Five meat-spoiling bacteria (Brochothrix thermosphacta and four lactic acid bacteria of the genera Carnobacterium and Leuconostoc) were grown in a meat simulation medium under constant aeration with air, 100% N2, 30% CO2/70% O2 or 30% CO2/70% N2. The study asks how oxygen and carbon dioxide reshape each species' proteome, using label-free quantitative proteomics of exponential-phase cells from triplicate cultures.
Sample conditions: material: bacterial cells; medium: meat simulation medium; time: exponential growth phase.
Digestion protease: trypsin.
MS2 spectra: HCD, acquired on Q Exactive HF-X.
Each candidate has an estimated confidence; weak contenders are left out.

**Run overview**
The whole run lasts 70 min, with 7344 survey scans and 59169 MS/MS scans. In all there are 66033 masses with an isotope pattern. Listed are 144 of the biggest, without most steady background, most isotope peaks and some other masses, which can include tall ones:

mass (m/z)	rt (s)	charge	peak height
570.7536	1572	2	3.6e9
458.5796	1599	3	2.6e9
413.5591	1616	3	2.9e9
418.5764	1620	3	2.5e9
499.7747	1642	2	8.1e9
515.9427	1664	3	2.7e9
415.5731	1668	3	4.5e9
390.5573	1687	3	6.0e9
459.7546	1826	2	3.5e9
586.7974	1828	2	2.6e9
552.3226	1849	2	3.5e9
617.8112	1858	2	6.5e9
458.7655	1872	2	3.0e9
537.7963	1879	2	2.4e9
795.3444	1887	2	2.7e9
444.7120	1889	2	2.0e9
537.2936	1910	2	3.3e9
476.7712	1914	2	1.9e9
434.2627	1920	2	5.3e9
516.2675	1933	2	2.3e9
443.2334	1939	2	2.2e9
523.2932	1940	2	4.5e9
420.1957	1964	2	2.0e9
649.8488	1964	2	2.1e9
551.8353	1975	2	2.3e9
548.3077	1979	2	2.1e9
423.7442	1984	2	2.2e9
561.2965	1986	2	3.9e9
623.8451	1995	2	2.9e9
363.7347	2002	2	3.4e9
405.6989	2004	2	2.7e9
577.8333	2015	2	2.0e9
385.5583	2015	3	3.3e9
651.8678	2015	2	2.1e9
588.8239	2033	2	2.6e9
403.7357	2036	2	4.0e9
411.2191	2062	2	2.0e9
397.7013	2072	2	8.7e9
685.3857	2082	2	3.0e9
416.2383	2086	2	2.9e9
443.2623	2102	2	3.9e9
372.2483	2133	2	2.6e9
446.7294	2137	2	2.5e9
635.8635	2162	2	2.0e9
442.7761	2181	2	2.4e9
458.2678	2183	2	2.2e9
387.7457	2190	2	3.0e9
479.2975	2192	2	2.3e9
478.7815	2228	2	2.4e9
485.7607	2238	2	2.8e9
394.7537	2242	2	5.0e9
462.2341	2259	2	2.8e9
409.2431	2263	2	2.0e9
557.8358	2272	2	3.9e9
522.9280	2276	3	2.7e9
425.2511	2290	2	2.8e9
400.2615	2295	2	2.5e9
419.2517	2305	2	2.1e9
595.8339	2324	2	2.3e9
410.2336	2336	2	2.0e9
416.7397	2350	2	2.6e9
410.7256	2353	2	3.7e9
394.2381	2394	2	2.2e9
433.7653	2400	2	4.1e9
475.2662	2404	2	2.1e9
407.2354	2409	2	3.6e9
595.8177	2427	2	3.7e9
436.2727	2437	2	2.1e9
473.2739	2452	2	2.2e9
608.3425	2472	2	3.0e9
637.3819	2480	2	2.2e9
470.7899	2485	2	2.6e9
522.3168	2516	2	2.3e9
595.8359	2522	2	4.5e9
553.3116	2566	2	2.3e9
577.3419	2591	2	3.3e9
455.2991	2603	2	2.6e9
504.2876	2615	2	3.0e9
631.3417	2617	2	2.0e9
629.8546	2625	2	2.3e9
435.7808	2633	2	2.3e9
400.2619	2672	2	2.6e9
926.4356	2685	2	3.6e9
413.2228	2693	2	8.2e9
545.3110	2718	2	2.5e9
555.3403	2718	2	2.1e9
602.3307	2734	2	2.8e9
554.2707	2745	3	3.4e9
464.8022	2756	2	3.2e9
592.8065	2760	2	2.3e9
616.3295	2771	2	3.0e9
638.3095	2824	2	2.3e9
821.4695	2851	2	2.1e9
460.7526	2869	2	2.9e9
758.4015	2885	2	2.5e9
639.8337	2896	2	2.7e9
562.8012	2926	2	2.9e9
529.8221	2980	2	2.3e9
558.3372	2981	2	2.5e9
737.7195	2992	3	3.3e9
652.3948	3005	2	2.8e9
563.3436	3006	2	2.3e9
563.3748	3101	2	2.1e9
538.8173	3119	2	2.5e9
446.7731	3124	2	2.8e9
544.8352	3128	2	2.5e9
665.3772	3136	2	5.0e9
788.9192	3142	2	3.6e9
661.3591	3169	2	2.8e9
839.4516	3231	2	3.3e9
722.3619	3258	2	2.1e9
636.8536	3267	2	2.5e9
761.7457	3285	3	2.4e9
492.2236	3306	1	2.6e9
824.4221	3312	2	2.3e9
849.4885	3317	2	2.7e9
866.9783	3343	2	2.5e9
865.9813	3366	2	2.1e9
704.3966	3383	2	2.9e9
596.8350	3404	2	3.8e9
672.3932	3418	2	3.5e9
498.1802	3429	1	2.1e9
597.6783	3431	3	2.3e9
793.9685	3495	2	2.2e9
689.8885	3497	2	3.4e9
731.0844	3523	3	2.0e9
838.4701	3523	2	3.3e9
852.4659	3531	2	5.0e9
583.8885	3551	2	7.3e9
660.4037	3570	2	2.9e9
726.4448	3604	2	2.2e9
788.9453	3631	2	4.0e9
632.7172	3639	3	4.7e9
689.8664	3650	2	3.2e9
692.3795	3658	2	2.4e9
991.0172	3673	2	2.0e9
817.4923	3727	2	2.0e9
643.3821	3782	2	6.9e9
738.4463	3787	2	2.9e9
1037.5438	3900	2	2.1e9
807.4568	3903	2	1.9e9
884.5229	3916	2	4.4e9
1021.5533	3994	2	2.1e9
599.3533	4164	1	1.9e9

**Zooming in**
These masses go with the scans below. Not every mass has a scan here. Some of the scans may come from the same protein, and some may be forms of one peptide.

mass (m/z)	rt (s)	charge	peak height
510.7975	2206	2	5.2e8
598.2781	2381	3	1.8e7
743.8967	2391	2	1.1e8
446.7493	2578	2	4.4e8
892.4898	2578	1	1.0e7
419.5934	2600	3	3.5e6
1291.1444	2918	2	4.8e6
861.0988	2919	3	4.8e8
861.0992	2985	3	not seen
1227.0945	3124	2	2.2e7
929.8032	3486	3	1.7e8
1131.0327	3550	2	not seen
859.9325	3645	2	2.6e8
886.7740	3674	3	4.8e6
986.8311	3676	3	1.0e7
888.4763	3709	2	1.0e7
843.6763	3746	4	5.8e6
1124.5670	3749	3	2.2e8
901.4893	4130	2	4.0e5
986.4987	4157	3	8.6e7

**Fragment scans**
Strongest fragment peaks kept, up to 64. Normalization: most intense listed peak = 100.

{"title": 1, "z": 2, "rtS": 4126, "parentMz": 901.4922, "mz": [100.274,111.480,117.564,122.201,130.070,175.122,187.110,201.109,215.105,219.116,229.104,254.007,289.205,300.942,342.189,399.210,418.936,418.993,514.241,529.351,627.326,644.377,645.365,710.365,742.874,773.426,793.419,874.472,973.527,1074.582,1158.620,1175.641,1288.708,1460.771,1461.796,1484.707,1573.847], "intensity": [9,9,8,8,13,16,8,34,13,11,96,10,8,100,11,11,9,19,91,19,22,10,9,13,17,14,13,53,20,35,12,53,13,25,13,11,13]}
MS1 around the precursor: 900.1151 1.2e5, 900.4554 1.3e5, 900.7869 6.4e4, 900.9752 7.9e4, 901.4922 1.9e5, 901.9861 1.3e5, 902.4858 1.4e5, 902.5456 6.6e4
Labelled peaks: y1+ +R at 175.122; y4+ +LQI at 529.351; y5+ +D at 644.377; y6+ +E at 773.426; y7+ +T at 874.472; y8+ +V at 973.527; y9+ +T at 1074.582; y10+ +T at 1175.641; y11+ +L at 1288.708; y13+ +GD at 1460.771; y14+ +L at 1573.847; b2+ +[Delta:H(2)C(2)]-MA at 229.104; b3+ +L at 342.189; b4+ +G at 399.210; b5+ +D at 514.241; b6+ +L at 627.326; y10-NH3+ at 1158.620; b7-H2O+ at 710.365; a1+ at 130.070; a2+ at 201.109
Best hit: [Delta:H(2)C(2)]-MALGDLTTVTEDLQIR
Certainty: high, 85%
From: Trigger factor (tig, A0A1D2L5E3)

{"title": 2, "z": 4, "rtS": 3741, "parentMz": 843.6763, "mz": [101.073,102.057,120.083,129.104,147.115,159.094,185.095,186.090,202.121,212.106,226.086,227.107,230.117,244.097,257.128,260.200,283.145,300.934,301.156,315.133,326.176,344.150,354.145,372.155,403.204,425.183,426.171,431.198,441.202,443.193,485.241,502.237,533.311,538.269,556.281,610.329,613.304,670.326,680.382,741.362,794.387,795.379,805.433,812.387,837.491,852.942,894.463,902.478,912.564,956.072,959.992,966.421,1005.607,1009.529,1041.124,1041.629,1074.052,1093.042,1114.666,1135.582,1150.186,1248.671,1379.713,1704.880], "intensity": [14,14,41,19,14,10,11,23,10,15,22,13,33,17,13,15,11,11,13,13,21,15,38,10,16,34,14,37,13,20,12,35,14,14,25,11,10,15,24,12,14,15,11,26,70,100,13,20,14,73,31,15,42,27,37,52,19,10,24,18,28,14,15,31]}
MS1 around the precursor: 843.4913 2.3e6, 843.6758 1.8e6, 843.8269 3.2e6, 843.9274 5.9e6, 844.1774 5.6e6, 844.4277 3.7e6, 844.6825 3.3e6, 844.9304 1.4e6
Labelled peaks: y1+ +K at 147.115; y9+ at 1135.582; y10+ +I at 1248.671; y11+ +M at 1379.713; y14+ +PEV at 1704.880; y14++ at 852.942; y15++ +V at 902.478; y16++ +D at 959.992; y17++ +V at 1009.529; y18++ +E at 1074.052; b2+ +EN at 244.097; b3+ +Q at 372.155; b4+ +A at 443.193; b5+ +L at 556.281; b6+ +G at 613.304; b7+ +Q at 741.362; y1-H2O+ at 129.104; b2-H2O+ at 226.086; b3-H2O+ at 354.145; b4-H2O+ at 425.183; b4-NH3+ at 426.171; b5-H2O+ at 538.269; b8-H2O+ at 794.387; b8-NH3+ at 795.379; a1+ at 102.057; internal GQA at 257.128; internal ENA at 315.133; internal VPE at 326.176; internal EVD at 344.150; internal DVPE at 441.202; internal MIEQ at 502.237; Imm-Q at 101.073
Best hit: ENQALGQAVENAEVDVPEVMIEQETEMLKK
Certainty: very high, 98%
From: Trigger factor (tig, A0A1D2L5E3)

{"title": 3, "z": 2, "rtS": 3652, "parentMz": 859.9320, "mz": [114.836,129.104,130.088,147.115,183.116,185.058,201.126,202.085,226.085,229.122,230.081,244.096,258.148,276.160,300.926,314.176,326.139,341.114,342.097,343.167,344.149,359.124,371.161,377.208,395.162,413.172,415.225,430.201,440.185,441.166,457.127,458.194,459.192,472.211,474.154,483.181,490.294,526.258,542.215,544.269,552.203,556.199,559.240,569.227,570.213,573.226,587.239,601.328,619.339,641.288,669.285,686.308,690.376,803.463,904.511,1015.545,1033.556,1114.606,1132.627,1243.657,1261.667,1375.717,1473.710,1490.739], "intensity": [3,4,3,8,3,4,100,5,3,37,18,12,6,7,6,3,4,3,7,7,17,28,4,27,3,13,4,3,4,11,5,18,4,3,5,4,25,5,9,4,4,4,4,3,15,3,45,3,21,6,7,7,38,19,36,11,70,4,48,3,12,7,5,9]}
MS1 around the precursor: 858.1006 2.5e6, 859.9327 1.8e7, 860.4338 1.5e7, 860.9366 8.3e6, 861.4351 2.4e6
Labelled peaks: y1+ +K at 147.115; y2+ +E at 276.160; y3+ +T at 377.208; y4+ +L at 490.294; y5+ +E at 619.339; y6+ +A at 690.376; y7+ +L at 803.463; y8+ +T at 904.511; y9+ +E at 1033.556; y10+ +V at 1132.627; y11+ +E at 1261.667; y12+ +N at 1375.717; y13+ +D at 1490.739; b2+ +DI at 229.122; b3+ +D at 344.149; b4+ +N at 458.194; b5+ +E at 587.239; b6+ +V at 686.308; y1-H2O+ at 129.104; y1-NH3+ at 130.088; y2-H2O+ at 258.148; y5-H2O+ at 601.328; y9-H2O+ at 1015.545; y10-H2O+ at 1114.606; y11-H2O+ at 1243.657; y13-NH3+ at 1473.710; b3-H2O+ at 326.139; b4-H2O+ at 440.185; b4-NH3+ at 441.166; b5-H2O+ at 569.227; b5-NH3+ at 570.213; b6-NH3+ at 669.285; a2+ at 201.126; a4+ at 430.201; a5+ at 559.240; internal DN-CO at 202.085; internal NE-H2O at 226.085; internal DN at 230.081; internal NE at 244.096; internal LAE at 314.176; internal DNE-H2O at 341.114; internal IDN at 343.167; internal DNE at 359.124; internal ETLA at 415.225; internal IDNE at 472.211
Best hit: DIDNEVETLAELTEK
Certainty: very high, 99%
From: Trigger factor (tig, A0A1D2L5E3)

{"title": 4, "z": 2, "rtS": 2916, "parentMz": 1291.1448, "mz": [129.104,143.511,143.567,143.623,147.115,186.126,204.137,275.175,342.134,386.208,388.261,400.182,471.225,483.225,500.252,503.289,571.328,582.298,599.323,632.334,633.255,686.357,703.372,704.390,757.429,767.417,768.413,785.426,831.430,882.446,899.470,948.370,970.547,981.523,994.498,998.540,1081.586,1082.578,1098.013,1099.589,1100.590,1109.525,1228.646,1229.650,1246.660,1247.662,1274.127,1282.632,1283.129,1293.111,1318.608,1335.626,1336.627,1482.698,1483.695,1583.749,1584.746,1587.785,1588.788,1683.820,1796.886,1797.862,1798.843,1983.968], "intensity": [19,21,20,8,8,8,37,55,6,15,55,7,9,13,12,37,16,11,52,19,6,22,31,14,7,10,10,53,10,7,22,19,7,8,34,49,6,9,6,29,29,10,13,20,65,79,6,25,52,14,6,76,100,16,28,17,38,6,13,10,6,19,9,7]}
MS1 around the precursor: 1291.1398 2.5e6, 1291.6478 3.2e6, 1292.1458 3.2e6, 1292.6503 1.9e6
Labelled peaks: y1+ +K at 147.115; y2+ +G at 204.137; y3+ +A at 275.175; y4+ +L at 388.261; y5+ +D at 503.289; y6+ +E at 632.334; y7+ +A at 703.372; y8+ +Q at 831.430; y9+ +Y at 994.498; y10+ +D at 1109.525; y12+ +PE at 1335.626; y13+ +F at 1482.698; y14+ +T at 1583.749; b4+ at 386.208; b5+ +N at 500.252; b6+ +V at 599.323; b7+ +S at 686.357; b8+ +V at 785.426; b9+ +N at 899.470; b10+ +V at 998.540; b11+ +T at 1099.589; b12+ +F at 1246.660; b15+ +PED at 1587.785; y1-H2O+ at 129.104; y2-H2O+ at 186.126; y12-NH3+ at 1318.608; b5-NH3+ at 483.225; b6-NH3+ at 582.298; b8-H2O+ at 767.417; b9-NH3+ at 882.446; b11-H2O+ at 1081.586; b12-H2O+ at 1228.646; a6+ at 571.328; a8+ at 757.429; a10+ at 970.547; precursor-NH3++ at 1282.632; internal PED at 342.134; b11+ M+1 at 1100.590; b12-H2O+ M+1 at 1229.650; b12+ M+1 at 1247.662; precursor-NH3++ M+1 at 1283.129; y12+ M+1 at 1336.627; y13+ M+1 at 1483.695
Best hit: KAGENVSVNVTFPEDYQAEDLAGK
Certainty: very high, 99%
From: Trigger factor (tig, A0A1D2L5E3)

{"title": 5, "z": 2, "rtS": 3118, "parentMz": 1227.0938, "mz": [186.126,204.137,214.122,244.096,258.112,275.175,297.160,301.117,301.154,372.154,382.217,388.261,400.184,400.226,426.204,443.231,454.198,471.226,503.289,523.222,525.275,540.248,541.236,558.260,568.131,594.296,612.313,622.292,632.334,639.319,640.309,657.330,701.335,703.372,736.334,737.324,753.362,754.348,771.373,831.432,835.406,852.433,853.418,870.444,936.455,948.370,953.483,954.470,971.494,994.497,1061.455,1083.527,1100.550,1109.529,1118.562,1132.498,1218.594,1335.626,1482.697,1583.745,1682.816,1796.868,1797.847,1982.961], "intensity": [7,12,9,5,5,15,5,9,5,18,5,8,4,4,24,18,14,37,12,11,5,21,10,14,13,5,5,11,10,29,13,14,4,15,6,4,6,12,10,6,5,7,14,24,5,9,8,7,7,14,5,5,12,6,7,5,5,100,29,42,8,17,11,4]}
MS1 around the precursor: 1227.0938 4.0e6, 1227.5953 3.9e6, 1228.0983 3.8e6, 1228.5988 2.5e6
Relative to scan 4, the neutral mass is about 128.10 Da lighter. Shared peaks include scan 4's y6+, y7+, y8+, y9+, y10+, y12+, y13+ and y14+. Shifted by that mass: scan 4's b4+ to 258.112 (b3+ here), b5+ to 372.154 (b4+ here), b6+ to 471.226 (b5+ here), b7+ to 558.260 (b6+ here), b8+ to 657.330 (b7+ here).
Labelled peaks: y2+ +GK at 204.137; y3+ +A at 275.175; y4+ +L at 388.261; y5+ +D at 503.289; y6+ +E at 632.334; y7+ +A at 703.372; y8+ +Q at 831.432; y9+ +Y at 994.497; y10+ +D at 1109.529; y12+ +PE at 1335.626; y13+ +F at 1482.697; y14+ +T at 1583.745; y15+ +V at 1682.816; y16+ +N at 1796.868; y18+ +SV at 1982.961; b3+ +AGE at 258.112; b4+ +N at 372.154; b5+ +V at 471.226; b6+ +S at 558.260; b7+ +V at 657.330; b8+ +N at 771.373; b9+ +V at 870.444; b10+ +T at 971.494; b11+ +F at 1118.562; y2-H2O+ at 186.126; b5-NH3+ at 454.198; b6-H2O+ at 540.248; b6-NH3+ at 541.236; b7-H2O+ at 639.319; b7-NH3+ at 640.309; b8-H2O+ at 753.362; b8-NH3+ at 754.348; b9-H2O+ at 852.433; b9-NH3+ at 853.418; b10-H2O+ at 953.483; b10-NH3+ at 954.470; b11-H2O+ at 1100.550; a5+ at 443.231; internal NV at 214.122; internal EN at 244.096; internal GEN at 301.117; internal NVS at 301.154; internal NVSV at 400.226
Best hit: AGENVSVNVTFPEDYQAEDLAGK
Certainty: very high, 99%
From: Trigger factor (tig, A0A1D2L5E3)

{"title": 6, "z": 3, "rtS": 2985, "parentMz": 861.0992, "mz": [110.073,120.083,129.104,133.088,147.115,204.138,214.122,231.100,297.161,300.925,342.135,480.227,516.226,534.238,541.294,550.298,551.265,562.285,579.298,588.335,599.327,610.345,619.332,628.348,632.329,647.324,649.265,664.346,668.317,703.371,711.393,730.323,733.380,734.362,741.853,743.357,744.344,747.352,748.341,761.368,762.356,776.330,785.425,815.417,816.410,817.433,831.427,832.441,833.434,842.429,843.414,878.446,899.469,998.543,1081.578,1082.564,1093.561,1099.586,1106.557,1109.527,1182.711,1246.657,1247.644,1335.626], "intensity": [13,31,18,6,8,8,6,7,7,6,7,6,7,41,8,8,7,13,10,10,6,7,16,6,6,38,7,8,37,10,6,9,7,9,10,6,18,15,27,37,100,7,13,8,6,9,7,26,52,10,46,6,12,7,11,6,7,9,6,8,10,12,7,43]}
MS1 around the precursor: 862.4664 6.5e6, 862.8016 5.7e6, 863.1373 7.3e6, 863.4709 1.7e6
The same neutral mass as scan 4, in a different charge state. Recurring here: scan 4's b12+, y1+, y2+, y6+, y7+, y8+, y10+ and y12+.
Labelled peaks: y1+ +K at 147.115; y2+ +G at 204.138; y6+ at 632.329; y7+ +A at 703.371; y8+ +Q at 831.427; y10+ +DY at 1109.527; y12+ +PE at 1335.626; y12++ at 668.317; y13++ +F at 741.853; b6+ at 599.327; b8+ +SV at 785.425; b9+ +N at 899.469; b10+ +V at 998.543; b11+ +T at 1099.586; b11++ at 550.298; b12+ +F at 1246.657; y1-H2O+ at 129.104; b11-H2O+ at 1081.578; b11-NH3+ at 1082.564; b11-H2O++ at 541.294; internal PED at 342.135; Imm-F at 120.083
Best hit: KAGENVSVNVTFPEDYQAEDLAGK
Certainty: high, 90%
From: Trigger factor (tig, A0A1D2L5E3)

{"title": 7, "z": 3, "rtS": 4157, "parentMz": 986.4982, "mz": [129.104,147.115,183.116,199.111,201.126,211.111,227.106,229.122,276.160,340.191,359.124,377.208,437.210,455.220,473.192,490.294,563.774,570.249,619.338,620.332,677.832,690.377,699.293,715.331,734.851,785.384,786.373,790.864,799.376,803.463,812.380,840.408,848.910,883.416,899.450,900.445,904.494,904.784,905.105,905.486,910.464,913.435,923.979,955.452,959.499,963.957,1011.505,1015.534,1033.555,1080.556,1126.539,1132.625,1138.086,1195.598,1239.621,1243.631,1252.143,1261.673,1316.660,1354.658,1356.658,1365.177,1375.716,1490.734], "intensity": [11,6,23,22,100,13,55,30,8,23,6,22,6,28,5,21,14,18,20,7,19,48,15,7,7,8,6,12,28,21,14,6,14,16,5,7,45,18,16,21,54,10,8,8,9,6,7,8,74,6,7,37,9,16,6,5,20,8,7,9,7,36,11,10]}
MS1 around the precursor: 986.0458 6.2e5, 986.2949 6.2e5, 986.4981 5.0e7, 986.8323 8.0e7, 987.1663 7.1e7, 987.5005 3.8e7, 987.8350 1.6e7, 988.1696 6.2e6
Compared with scan 3, the neutral mass is about 1238.62 Da heavier. Recurring here: that scan's y5+, y6+, y7+, y9+, y10+, y11+, y12+ and y13+.
Labelled peaks: y1+ +K at 147.115; y2+ +E at 276.160; y3+ +T at 377.208; y4+ +L at 490.294; y5+ +E at 619.338; y6+ +A at 690.377; y7+ +L at 803.463; y9+ +ET at 1033.555; y10+ +V at 1132.625; y11+ +E at 1261.673; y12+ +N at 1375.716; y13+ +D at 1490.734; y16++ +KDI at 923.979; y17++ +A at 959.499; y19++ +EL at 1080.556; y20++ +D at 1138.086; y21++ +D at 1195.598; y22++ +L at 1252.143; y23++ +E at 1316.660; y24++ +P at 1365.177; y24+++ at 910.464; b2+ +EV at 229.122; b4+ +PE at 455.220; b11+ at 1239.621; b12+ +D at 1354.658; b12++ at 677.832; b15++ +IDN at 848.910; b16++ +E at 913.435; y1-H2O+ at 129.104; y22-NH3++ at 1243.631; b2-H2O+ at 211.111; b4-H2O+ at 437.210; a2+ at 201.126; internal PE-CO at 199.111; internal PE at 227.106; internal PEL at 340.191; internal DNE at 359.124; internal ELDD at 473.192; internal PELDD at 570.249; internal PELDDE at 699.293
Best hit: EVPELDDELAKDIDNEVETLAELTEK
Certainty: very high, 99%
From: Trigger factor (tig, A0A1D2L5E3)

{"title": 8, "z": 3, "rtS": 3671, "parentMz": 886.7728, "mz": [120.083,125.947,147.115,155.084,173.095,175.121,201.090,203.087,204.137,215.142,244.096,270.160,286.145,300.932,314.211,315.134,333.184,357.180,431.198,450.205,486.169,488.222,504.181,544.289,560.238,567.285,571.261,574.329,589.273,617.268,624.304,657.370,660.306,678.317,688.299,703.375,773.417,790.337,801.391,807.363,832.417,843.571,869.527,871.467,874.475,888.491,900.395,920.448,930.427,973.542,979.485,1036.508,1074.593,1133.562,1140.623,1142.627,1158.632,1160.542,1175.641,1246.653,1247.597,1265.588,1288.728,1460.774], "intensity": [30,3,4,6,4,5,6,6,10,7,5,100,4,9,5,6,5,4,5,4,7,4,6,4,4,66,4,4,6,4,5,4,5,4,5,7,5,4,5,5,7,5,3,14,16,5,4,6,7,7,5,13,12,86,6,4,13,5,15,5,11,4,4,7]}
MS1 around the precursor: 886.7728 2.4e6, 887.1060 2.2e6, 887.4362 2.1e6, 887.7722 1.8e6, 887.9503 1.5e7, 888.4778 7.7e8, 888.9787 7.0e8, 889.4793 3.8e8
Labelled peaks: y1+ +K at 147.115; y2+ +G at 204.137; y3+ +E at 333.184; y5+ +QL at 574.329; y6+ +E at 703.375; y7+ +E at 832.417; y8+ +F at 979.485; y9+ +G at 1036.508; y10+ +P at 1133.562; y10++ at 567.285; y11+ +I at 1246.653; b2+ +AE at 201.090; b3+ +N at 315.134; b6+ +YSL at 678.317; b7+ +E at 807.363; b8+ +L at 920.448; b12+ at 1265.588; b6-H2O+ at 660.306; b7-NH3+ at 790.337; b11-H2O+ at 1160.542; a2+ at 173.095; internal PG at 155.084; internal EN at 244.096; internal PGFE at 431.198; internal PGFEEQ at 688.299; Imm-F at 120.083
Best hit: AENYSLELGSNSFIPGFEEQLEGK
Certainty: very high, 99%
From: Trigger factor (tig, A0A1D2L5E3)

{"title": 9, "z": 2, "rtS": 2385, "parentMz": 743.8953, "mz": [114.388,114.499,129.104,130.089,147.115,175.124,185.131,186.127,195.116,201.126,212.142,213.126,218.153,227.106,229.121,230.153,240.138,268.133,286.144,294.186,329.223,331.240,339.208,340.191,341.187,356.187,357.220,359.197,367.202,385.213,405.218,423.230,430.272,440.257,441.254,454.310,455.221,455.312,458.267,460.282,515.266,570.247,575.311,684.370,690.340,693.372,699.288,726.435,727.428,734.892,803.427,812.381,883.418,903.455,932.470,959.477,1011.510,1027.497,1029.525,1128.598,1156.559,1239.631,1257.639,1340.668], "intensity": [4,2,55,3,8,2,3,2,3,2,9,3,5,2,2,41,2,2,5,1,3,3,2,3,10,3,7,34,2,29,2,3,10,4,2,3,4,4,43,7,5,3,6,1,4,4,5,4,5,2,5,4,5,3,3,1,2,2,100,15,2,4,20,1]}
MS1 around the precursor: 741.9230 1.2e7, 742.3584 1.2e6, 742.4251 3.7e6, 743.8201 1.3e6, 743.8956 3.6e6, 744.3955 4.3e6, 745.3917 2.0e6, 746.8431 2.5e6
Labelled peaks: y1+ +K at 147.115; y2+ +A at 218.153; y3+ +L at 331.240; y4+ +E at 460.282; y5+ +D at 575.311; y6+ +D at 690.340; y7+ +L at 803.427; y8+ +E at 932.470; y9+ +P at 1029.525; y9++ at 515.266; y10+ +V at 1128.598; y11+ +E at 1257.639; y12++ +K at 693.372; b2+ +TK at 230.153; b3+ +E at 359.197; b4+ +V at 458.267; b6+ +PE at 684.370; b10+ at 1156.559; b12+ +LA at 1340.668; y1-H2O+ at 129.104; y1-NH3+ at 130.089; y2-NH3+ at 201.126; y9-H2O+ at 1011.510; y11-H2O+ at 1239.631; b2-H2O+ at 212.142; b2-NH3+ at 213.126; b3-H2O+ at 341.187; b4-H2O+ at 440.257; a4+ at 430.272; precursor-H2O++ at 734.892; internal LA at 185.131; internal PE at 227.106; internal EV at 229.121; internal KEV-H2O at 339.208; internal PEL at 340.191; internal KEV at 357.220; internal EVPE at 455.221; internal PELDD at 570.247; internal PELDDE at 699.288
Best hit: TKEVPELDDELAK
Certainty: very high, 99%
From: Trigger factor (tig, A0A1D2L5E3)

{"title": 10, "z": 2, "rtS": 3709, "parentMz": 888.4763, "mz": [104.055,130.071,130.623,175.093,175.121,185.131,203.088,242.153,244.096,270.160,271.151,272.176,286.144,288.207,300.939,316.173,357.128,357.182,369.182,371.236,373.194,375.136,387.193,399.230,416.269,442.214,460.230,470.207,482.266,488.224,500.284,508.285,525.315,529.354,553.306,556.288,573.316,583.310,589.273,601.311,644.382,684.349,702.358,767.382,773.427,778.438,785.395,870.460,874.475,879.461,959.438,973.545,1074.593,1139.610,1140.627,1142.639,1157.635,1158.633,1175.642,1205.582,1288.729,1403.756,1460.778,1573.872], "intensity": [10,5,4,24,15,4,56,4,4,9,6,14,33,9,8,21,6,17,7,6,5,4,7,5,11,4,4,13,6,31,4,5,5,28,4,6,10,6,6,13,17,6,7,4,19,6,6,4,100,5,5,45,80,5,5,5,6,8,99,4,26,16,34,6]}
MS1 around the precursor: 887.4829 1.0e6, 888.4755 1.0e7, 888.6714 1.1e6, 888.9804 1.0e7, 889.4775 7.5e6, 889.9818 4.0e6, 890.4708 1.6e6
Compared with scan 1, this peptide measures about 26.03 Da lighter. Shared peaks include that scan's y6+, y7+, y8+, y9+, y10+, y11+, y13+ and y14+.
Labelled peaks: y1+ +R at 175.121; y2+ +I at 288.207; y3+ +Q at 416.269; y4+ +L at 529.354; y5+ +D at 644.382; y6+ +E at 773.427; y7+ +T at 874.475; y8+ +V at 973.545; y9+ +T at 1074.593; y10+ +T at 1175.642; y11+ +L at 1288.729; y12+ +D at 1403.756; y13+ +G at 1460.778; y14+ +L at 1573.872; b2+ +MA at 203.088; b3+ +L at 316.173; b4+ +G at 373.194; b5+ +D at 488.224; b6+ +L at 601.311; b7+ +T at 702.358; y10-H2O+ at 1157.635; y14-H2O++ at 778.438; b7-H2O+ at 684.349; b8-H2O+ at 785.395; a2+ at 175.093; a5+ at 460.230; a6+ at 573.316; internal AL at 185.131; internal LQ at 242.153; internal LGD at 286.144; internal DLQ at 357.182; internal GDLT at 387.193; internal LGDL at 399.230; Imm-M at 104.055; y10-H2O+ M+1 at 1158.633
Best hit: MALGDLTTVTEDLQIR
Certainty: very high, 99%
From: Trigger factor (tig, A0A1D2L5E3)

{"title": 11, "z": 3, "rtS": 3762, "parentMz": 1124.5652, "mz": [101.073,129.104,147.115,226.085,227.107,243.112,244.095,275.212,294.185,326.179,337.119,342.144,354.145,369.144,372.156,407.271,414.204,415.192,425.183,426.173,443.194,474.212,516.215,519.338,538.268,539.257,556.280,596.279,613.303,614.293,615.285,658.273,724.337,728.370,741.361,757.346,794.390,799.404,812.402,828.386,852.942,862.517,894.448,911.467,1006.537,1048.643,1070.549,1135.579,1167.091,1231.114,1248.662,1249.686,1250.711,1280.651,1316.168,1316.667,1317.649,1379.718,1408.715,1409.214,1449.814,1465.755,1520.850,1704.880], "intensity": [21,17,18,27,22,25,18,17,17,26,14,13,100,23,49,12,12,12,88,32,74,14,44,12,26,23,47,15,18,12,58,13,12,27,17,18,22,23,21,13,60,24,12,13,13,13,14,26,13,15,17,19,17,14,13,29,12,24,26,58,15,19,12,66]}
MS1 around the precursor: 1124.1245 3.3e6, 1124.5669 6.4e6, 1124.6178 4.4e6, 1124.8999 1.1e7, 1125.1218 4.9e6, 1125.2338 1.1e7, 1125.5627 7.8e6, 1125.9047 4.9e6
The same neutral mass as scan 2, at another charge and at about the same time. Recurring here: scan 2's b6+, b7+, y1+, y9+, y10+, y11+, y14+ and y14++.
Labelled peaks: y1+ +K at 147.115; y2+ +K at 275.212; y4+ +ML at 519.338; y8+ at 1006.537; y9+ +E at 1135.579; y10+ +I at 1248.662; y11+ +M at 1379.718; y14+ +PEV at 1704.880; y14++ at 852.942; y21++ at 1231.114; y22++ +V at 1280.651; y23++ +A at 1316.168; y25++ +GQ at 1408.715; b2+ +EN at 244.095; b3+ +Q at 372.156; b4+ +A at 443.194; b5+ +L at 556.280; b6+ +G at 613.303; b7+ +Q at 741.361; b8+ +A at 812.402; b9+ +V at 911.467; y1-H2O+ at 129.104; b2-H2O+ at 226.085; b3-H2O+ at 354.145; b4-H2O+ at 425.183; b4-NH3+ at 426.173; b5-H2O+ at 538.268; b5-NH3+ at 539.257; b6-NH3+ at 596.279; b7-NH3+ at 724.337; b8-H2O+ at 794.390; b9-NH3+ at 894.448; internal PE at 227.107; internal NQ at 243.112; internal AVEN at 414.204; Imm-Q at 101.073; y23++ M+1 at 1316.667; y25++ M+1 at 1409.214
Best hit: ENQALGQAVENAEVDVPEVMIEQETEMLKK
Certainty: very high, 99%
From: Trigger factor (tig, A0A1D2L5E3)

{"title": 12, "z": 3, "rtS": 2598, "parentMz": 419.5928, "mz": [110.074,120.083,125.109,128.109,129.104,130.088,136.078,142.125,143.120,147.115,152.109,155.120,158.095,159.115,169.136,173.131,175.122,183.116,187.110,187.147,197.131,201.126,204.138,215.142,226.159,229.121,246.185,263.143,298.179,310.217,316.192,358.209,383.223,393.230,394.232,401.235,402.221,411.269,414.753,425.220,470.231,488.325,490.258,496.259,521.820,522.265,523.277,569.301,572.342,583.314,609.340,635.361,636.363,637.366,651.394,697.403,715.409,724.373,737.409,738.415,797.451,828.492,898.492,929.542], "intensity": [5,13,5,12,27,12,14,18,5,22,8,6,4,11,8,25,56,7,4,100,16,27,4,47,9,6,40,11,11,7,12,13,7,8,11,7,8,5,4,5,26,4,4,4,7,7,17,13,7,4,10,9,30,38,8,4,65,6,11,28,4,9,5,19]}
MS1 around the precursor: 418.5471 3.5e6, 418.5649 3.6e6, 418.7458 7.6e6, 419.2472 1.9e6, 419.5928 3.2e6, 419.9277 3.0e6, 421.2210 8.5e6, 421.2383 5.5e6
Labelled peaks: y1+ +K at 147.115; y2+ +V at 246.185; y4+ +ED at 490.258; y6+ +PK at 715.409; y6++ at 358.209; y7+ +I at 828.492; y7++ at 414.753; y8+ +T at 929.542; y9++ +I at 521.820; y10++ +T at 572.342; b2+ +LT at 215.142; y1-H2O+ at 129.104; y1-NH3+ at 130.088; y6-H2O+ at 697.403; b2-H2O+ at 197.131; b3-H2O+ at 310.217; b4-H2O+ at 411.269; a2+ at 187.147; internal TIT-H2O at 298.179; internal TIT at 316.192; internal PKED at 470.231; internal PKEDV at 569.301
Best hit: LTITIPKEDVK
Certainty: very high, 99%
From: Trigger factor (tig, A0A1D2L5E3)

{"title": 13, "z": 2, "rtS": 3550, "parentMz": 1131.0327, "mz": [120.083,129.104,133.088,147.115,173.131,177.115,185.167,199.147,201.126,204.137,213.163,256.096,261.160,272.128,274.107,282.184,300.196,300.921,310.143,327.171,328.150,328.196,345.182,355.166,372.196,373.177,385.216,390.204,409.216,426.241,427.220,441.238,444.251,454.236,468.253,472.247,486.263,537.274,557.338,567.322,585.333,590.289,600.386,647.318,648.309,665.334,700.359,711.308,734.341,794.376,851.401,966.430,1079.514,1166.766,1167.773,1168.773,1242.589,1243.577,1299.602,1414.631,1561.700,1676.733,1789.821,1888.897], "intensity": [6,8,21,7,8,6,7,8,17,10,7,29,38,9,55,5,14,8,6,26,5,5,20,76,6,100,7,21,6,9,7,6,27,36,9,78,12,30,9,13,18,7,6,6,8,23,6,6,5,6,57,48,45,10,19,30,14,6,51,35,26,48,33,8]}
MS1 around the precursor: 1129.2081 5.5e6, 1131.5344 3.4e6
Labelled peaks: y1+ +K at 147.115; y2+ +G at 204.137; y3+ +G at 261.160; y4+ +E at 390.204; y5+ +F at 537.274; y6+ +Q at 665.334; y7+ +E at 794.376; y8+ +G at 851.401; y9+ +D at 966.430; y10+ +L at 1079.514; y11+ +Y at 1242.589; y12+ +G at 1299.602; y13+ +D at 1414.631; y14+ +F at 1561.700; y15+ +D at 1676.733; y16+ +I at 1789.821; y17+ +V at 1888.897; b3+ +GDT at 274.107; b4+ +V at 373.177; b5+ +V at 472.247; b6+ +I at 585.333; b7+ +D at 700.359; y1-H2O+ at 129.104; y4-H2O+ at 372.196; y6-H2O+ at 647.318; y6-NH3+ at 648.309; b3-H2O+ at 256.096; b4-H2O+ at 355.166; b5-H2O+ at 454.236; b6-H2O+ at 567.322; a4+ at 345.182; a5+ at 444.251; a6+ at 557.338; internal TV-CO at 173.131; internal VI-CO at 185.167; internal VV at 199.147; internal TV at 201.126; internal VI at 213.163; internal TVV-H2O at 282.184; internal TVV at 300.196; Imm-F at 120.083
Best hit: GDTVVIDFDGYLDGEQFEGGK
Certainty: very high, 99%
From: Trigger factor (tig, A0A1D2L5E3)

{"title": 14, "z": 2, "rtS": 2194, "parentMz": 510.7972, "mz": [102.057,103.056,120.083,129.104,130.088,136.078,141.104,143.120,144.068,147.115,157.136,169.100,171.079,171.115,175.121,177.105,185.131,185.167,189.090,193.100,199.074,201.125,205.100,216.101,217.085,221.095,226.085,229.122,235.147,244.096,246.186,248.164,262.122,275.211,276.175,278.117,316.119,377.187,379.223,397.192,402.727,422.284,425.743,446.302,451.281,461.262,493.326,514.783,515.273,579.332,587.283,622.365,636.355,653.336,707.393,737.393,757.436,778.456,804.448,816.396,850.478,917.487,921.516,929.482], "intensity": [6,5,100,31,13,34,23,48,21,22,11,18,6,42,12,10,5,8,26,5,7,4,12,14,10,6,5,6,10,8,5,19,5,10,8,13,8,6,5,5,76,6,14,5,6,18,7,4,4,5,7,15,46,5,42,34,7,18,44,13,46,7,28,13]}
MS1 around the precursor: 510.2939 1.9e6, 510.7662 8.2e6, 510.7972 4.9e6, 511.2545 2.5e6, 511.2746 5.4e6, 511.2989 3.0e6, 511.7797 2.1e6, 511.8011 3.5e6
Labelled peaks: y1+ +K at 147.115; y2+ +K at 275.211; y3+ +F at 422.284; y5+ +EA at 622.365; y6+ +D at 737.393; y7+ +L at 850.478; y7++ at 425.743; y8+ +A at 921.516; y8++ at 461.262; b2+ +VA at 171.115; y1-H2O+ at 129.104; y1-NH3+ at 130.088; a2+ at 143.120; internal DEA at 316.119; Imm-E at 102.057; Imm-F at 120.083
Best hit: VALDEAFKK
Certainty: very high, 99%
From: Trigger factor (tig, A0A1D2L5E3)

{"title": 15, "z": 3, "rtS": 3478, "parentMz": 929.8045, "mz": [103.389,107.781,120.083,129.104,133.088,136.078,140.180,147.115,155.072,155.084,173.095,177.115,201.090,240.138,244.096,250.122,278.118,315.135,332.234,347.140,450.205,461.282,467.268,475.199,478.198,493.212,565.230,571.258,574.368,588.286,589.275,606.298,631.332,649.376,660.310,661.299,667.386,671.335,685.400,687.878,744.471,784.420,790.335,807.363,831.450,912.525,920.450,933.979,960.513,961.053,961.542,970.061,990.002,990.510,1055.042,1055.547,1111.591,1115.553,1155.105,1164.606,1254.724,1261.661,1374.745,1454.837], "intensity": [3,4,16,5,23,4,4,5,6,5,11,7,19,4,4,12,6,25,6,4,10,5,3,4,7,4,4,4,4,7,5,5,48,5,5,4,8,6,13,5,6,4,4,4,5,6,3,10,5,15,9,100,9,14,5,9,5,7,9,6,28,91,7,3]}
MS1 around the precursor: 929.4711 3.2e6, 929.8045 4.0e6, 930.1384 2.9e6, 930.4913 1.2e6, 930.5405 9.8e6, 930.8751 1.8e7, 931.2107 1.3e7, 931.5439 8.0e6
Labelled peaks: y1+ +K at 147.115; y3+ +GK at 332.234; y4+ +E at 461.282; y5+ +L at 574.368; y8+ +EEQ at 960.513; y10+ +GF at 1164.606; y11+ +P at 1261.661; y11++ at 631.332; y12+ +I at 1374.745; y12++ at 687.878; y17++ at 933.979; y19++ +EL at 1055.042; y20++ +L at 1111.591; y21++ +S at 1155.105; b2+ +AE at 201.090; b3+ +N at 315.135; b4+ +Y at 478.198; b5+ +S at 565.230; b7+ +LE at 807.363; b8+ +L at 920.450; y1-H2O+ at 129.104; y6-NH3+ at 685.400; b6-H2O+ at 660.310; b7-NH3+ at 790.335; a2+ at 173.095; a4+ at 450.205; internal PG at 155.084; internal EN at 244.096; internal NY-CO at 250.122; internal NY at 278.118; Imm-F at 120.083; Imm-Y at 136.078; y19++ M+1 at 1055.547
Best hit: AENYSLELGSNSFIPGFEEQLEGKK picked at isotope +1
Certainty: very high, 99%
From: Trigger factor (tig, A0A1D2L5E3)

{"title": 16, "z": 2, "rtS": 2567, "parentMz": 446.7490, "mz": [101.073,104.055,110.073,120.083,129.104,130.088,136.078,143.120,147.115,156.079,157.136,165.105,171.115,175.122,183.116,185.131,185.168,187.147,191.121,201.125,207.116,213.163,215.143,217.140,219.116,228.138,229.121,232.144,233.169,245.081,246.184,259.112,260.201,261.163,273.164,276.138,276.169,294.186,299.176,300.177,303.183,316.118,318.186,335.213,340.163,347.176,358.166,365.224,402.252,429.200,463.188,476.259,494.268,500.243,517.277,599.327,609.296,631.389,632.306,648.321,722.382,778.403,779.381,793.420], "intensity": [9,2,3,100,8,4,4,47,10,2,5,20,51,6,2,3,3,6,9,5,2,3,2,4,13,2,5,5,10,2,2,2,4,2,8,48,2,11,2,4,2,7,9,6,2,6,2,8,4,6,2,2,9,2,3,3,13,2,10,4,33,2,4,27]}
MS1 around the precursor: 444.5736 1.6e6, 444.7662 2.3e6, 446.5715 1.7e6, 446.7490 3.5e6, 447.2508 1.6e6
Against scan 14, this peptide measures about 128.10 Da lighter. Shared peaks include that scan's b2+ and y1+. Shifted by that mass: that scan's y3+ to 294.186 (y2+ here), y5+ to 494.268 (y4+ here), y6+ to 609.296 (y5+ here), y7+ to 722.382 (y6+ here), y8+ to 793.420 (y7+ here).
Labelled peaks: y1+ +K at 147.115; y2+ +F at 294.186; y3+ +A at 365.224; y4+ +E at 494.268; y5+ +D at 609.296; y6+ +L at 722.382; y7+ +A at 793.420; b2+ +VA at 171.115; y1-H2O+ at 129.104; y1-NH3+ at 130.088; y4-H2O+ at 476.259; a2+ at 143.120; internal AL-CO at 157.136; internal AL at 185.131; internal AF-CO at 191.121; internal LD-CO at 201.125; internal AF at 219.116; internal LD at 229.121; internal DE at 245.081; internal DEA at 316.118; internal LDE at 358.166; internal DEAF at 463.188; Imm-F at 120.083
Best hit: VALDEAFK
Certainty: very high, 99%
From: Trigger factor (tig, A0A1D2L5E3)

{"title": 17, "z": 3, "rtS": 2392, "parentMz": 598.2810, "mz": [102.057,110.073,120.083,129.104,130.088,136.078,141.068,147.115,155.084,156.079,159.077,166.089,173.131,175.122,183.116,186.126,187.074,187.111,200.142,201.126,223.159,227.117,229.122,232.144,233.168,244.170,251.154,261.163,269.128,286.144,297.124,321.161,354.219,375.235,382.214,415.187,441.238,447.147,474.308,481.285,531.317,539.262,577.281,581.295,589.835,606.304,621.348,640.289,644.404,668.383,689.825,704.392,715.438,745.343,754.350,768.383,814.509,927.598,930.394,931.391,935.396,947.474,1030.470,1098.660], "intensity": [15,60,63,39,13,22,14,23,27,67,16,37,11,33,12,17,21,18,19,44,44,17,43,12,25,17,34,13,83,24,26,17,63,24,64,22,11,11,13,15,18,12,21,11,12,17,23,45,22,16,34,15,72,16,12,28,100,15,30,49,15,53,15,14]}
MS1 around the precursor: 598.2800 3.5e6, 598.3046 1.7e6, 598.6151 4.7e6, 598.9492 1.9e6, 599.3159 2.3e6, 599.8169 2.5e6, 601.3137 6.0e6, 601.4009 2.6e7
Labelled peaks: y1+ +H at 156.079; y2+ +A at 227.117; y5+ +HEL at 606.304; y9++ at 539.262; y11++ +SD at 640.289; y12++ +V at 689.825; y13++ +E at 754.350; b2+ +AD at 187.074; b3+ +V at 286.144; b4+ +E at 415.187; y13-H2O++ at 745.343; a2+ at 159.077; Imm-E at 102.057; Imm-H at 110.073
Best hit: ADVEVSDEDVQHELAH
Certainty: very high, 99%
From: Trigger factor (tig, A0A1D2L5E3)

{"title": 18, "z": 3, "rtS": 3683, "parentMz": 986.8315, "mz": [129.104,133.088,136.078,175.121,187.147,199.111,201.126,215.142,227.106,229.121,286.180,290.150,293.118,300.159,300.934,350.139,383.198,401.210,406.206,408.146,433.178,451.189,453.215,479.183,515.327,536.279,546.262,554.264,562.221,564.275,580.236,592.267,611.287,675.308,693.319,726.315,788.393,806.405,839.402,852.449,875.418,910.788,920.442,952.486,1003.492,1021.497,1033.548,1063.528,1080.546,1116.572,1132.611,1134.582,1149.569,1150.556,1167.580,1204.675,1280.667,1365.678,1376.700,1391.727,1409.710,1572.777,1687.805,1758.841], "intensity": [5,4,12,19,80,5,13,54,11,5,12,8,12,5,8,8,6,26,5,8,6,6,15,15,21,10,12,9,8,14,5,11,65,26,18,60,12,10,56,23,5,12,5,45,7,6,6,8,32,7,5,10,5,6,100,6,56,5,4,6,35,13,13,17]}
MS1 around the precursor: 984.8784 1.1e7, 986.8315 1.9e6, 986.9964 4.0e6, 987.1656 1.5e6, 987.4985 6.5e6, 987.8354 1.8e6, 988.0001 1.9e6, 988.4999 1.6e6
Labelled peaks: y9+ at 1033.548; y10+ +V at 1132.611; y19++ at 1080.546; b2+ +EV at 229.121; a2+ at 201.126
Best hit: EVPELDDELAKDIDNEVETLAELTEK picked at isotope +1
Certainty: very low, 25%
Alternatives: EVPELDDELAKDIDN[Deamidated]EVETLAELTEK (very low, 25%)
From: Trigger factor (tig, A0A1D2L5E3), if the peptide is right

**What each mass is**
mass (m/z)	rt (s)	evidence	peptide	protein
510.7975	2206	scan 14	VALDEAFKK	tig
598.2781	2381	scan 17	ADVEVSDEDVQHELAH	tig
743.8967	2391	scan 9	TKEVPELDDELAK	tig
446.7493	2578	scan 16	VALDEAFK	tig
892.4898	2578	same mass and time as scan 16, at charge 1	VALDEAFK	tig
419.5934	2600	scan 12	LTITIPKEDVK	tig
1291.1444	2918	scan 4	KAGENVSVNVTFPEDYQAEDLAGK	tig
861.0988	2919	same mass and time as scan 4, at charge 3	KAGENVSVNVTFPEDYQAEDLAGK	tig
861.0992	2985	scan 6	KAGENVSVNVTFPEDYQAEDLAGK	tig
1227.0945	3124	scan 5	AGENVSVNVTFPEDYQAEDLAGK	tig
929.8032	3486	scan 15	AENYSLELGSNSFIPGFEEQLEGKK picked at isotope +1	tig
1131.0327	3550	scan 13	GDTVVIDFDGYLDGEQFEGGK	tig
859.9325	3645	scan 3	DIDNEVETLAELTEK	tig
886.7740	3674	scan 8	AENYSLELGSNSFIPGFEEQLEGK	tig
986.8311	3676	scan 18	EVPELDDELAKDIDNEVETLAELTEK picked at isotope +1 (only a guess)	tig, if the peptide is right
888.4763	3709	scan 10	MALGDLTTVTEDLQIR	tig
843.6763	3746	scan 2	ENQALGQAVENAEVDVPEVMIEQETEMLKK	tig
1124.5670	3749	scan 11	ENQALGQAVENAEVDVPEVMIEQETEMLKK	tig
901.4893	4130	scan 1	[Delta:H(2)C(2)]-MALGDLTTVTEDLQIR	tig
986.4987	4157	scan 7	EVPELDDELAKDIDNEVETLAELTEK	tig

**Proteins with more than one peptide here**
- Scans 1, 2, 3, 4, 5, 6, 7, 8, 9, 10, 11, 12, 13, 14, 15, 16 and 17: 14 peptides of Trigger factor (tig, A0A1D2L5E3). These scans cover residues 15-34, 129-144, 162-230, 243-270, 288-317 and 398-413 of its 426 residues. Scan 18 may belong here too.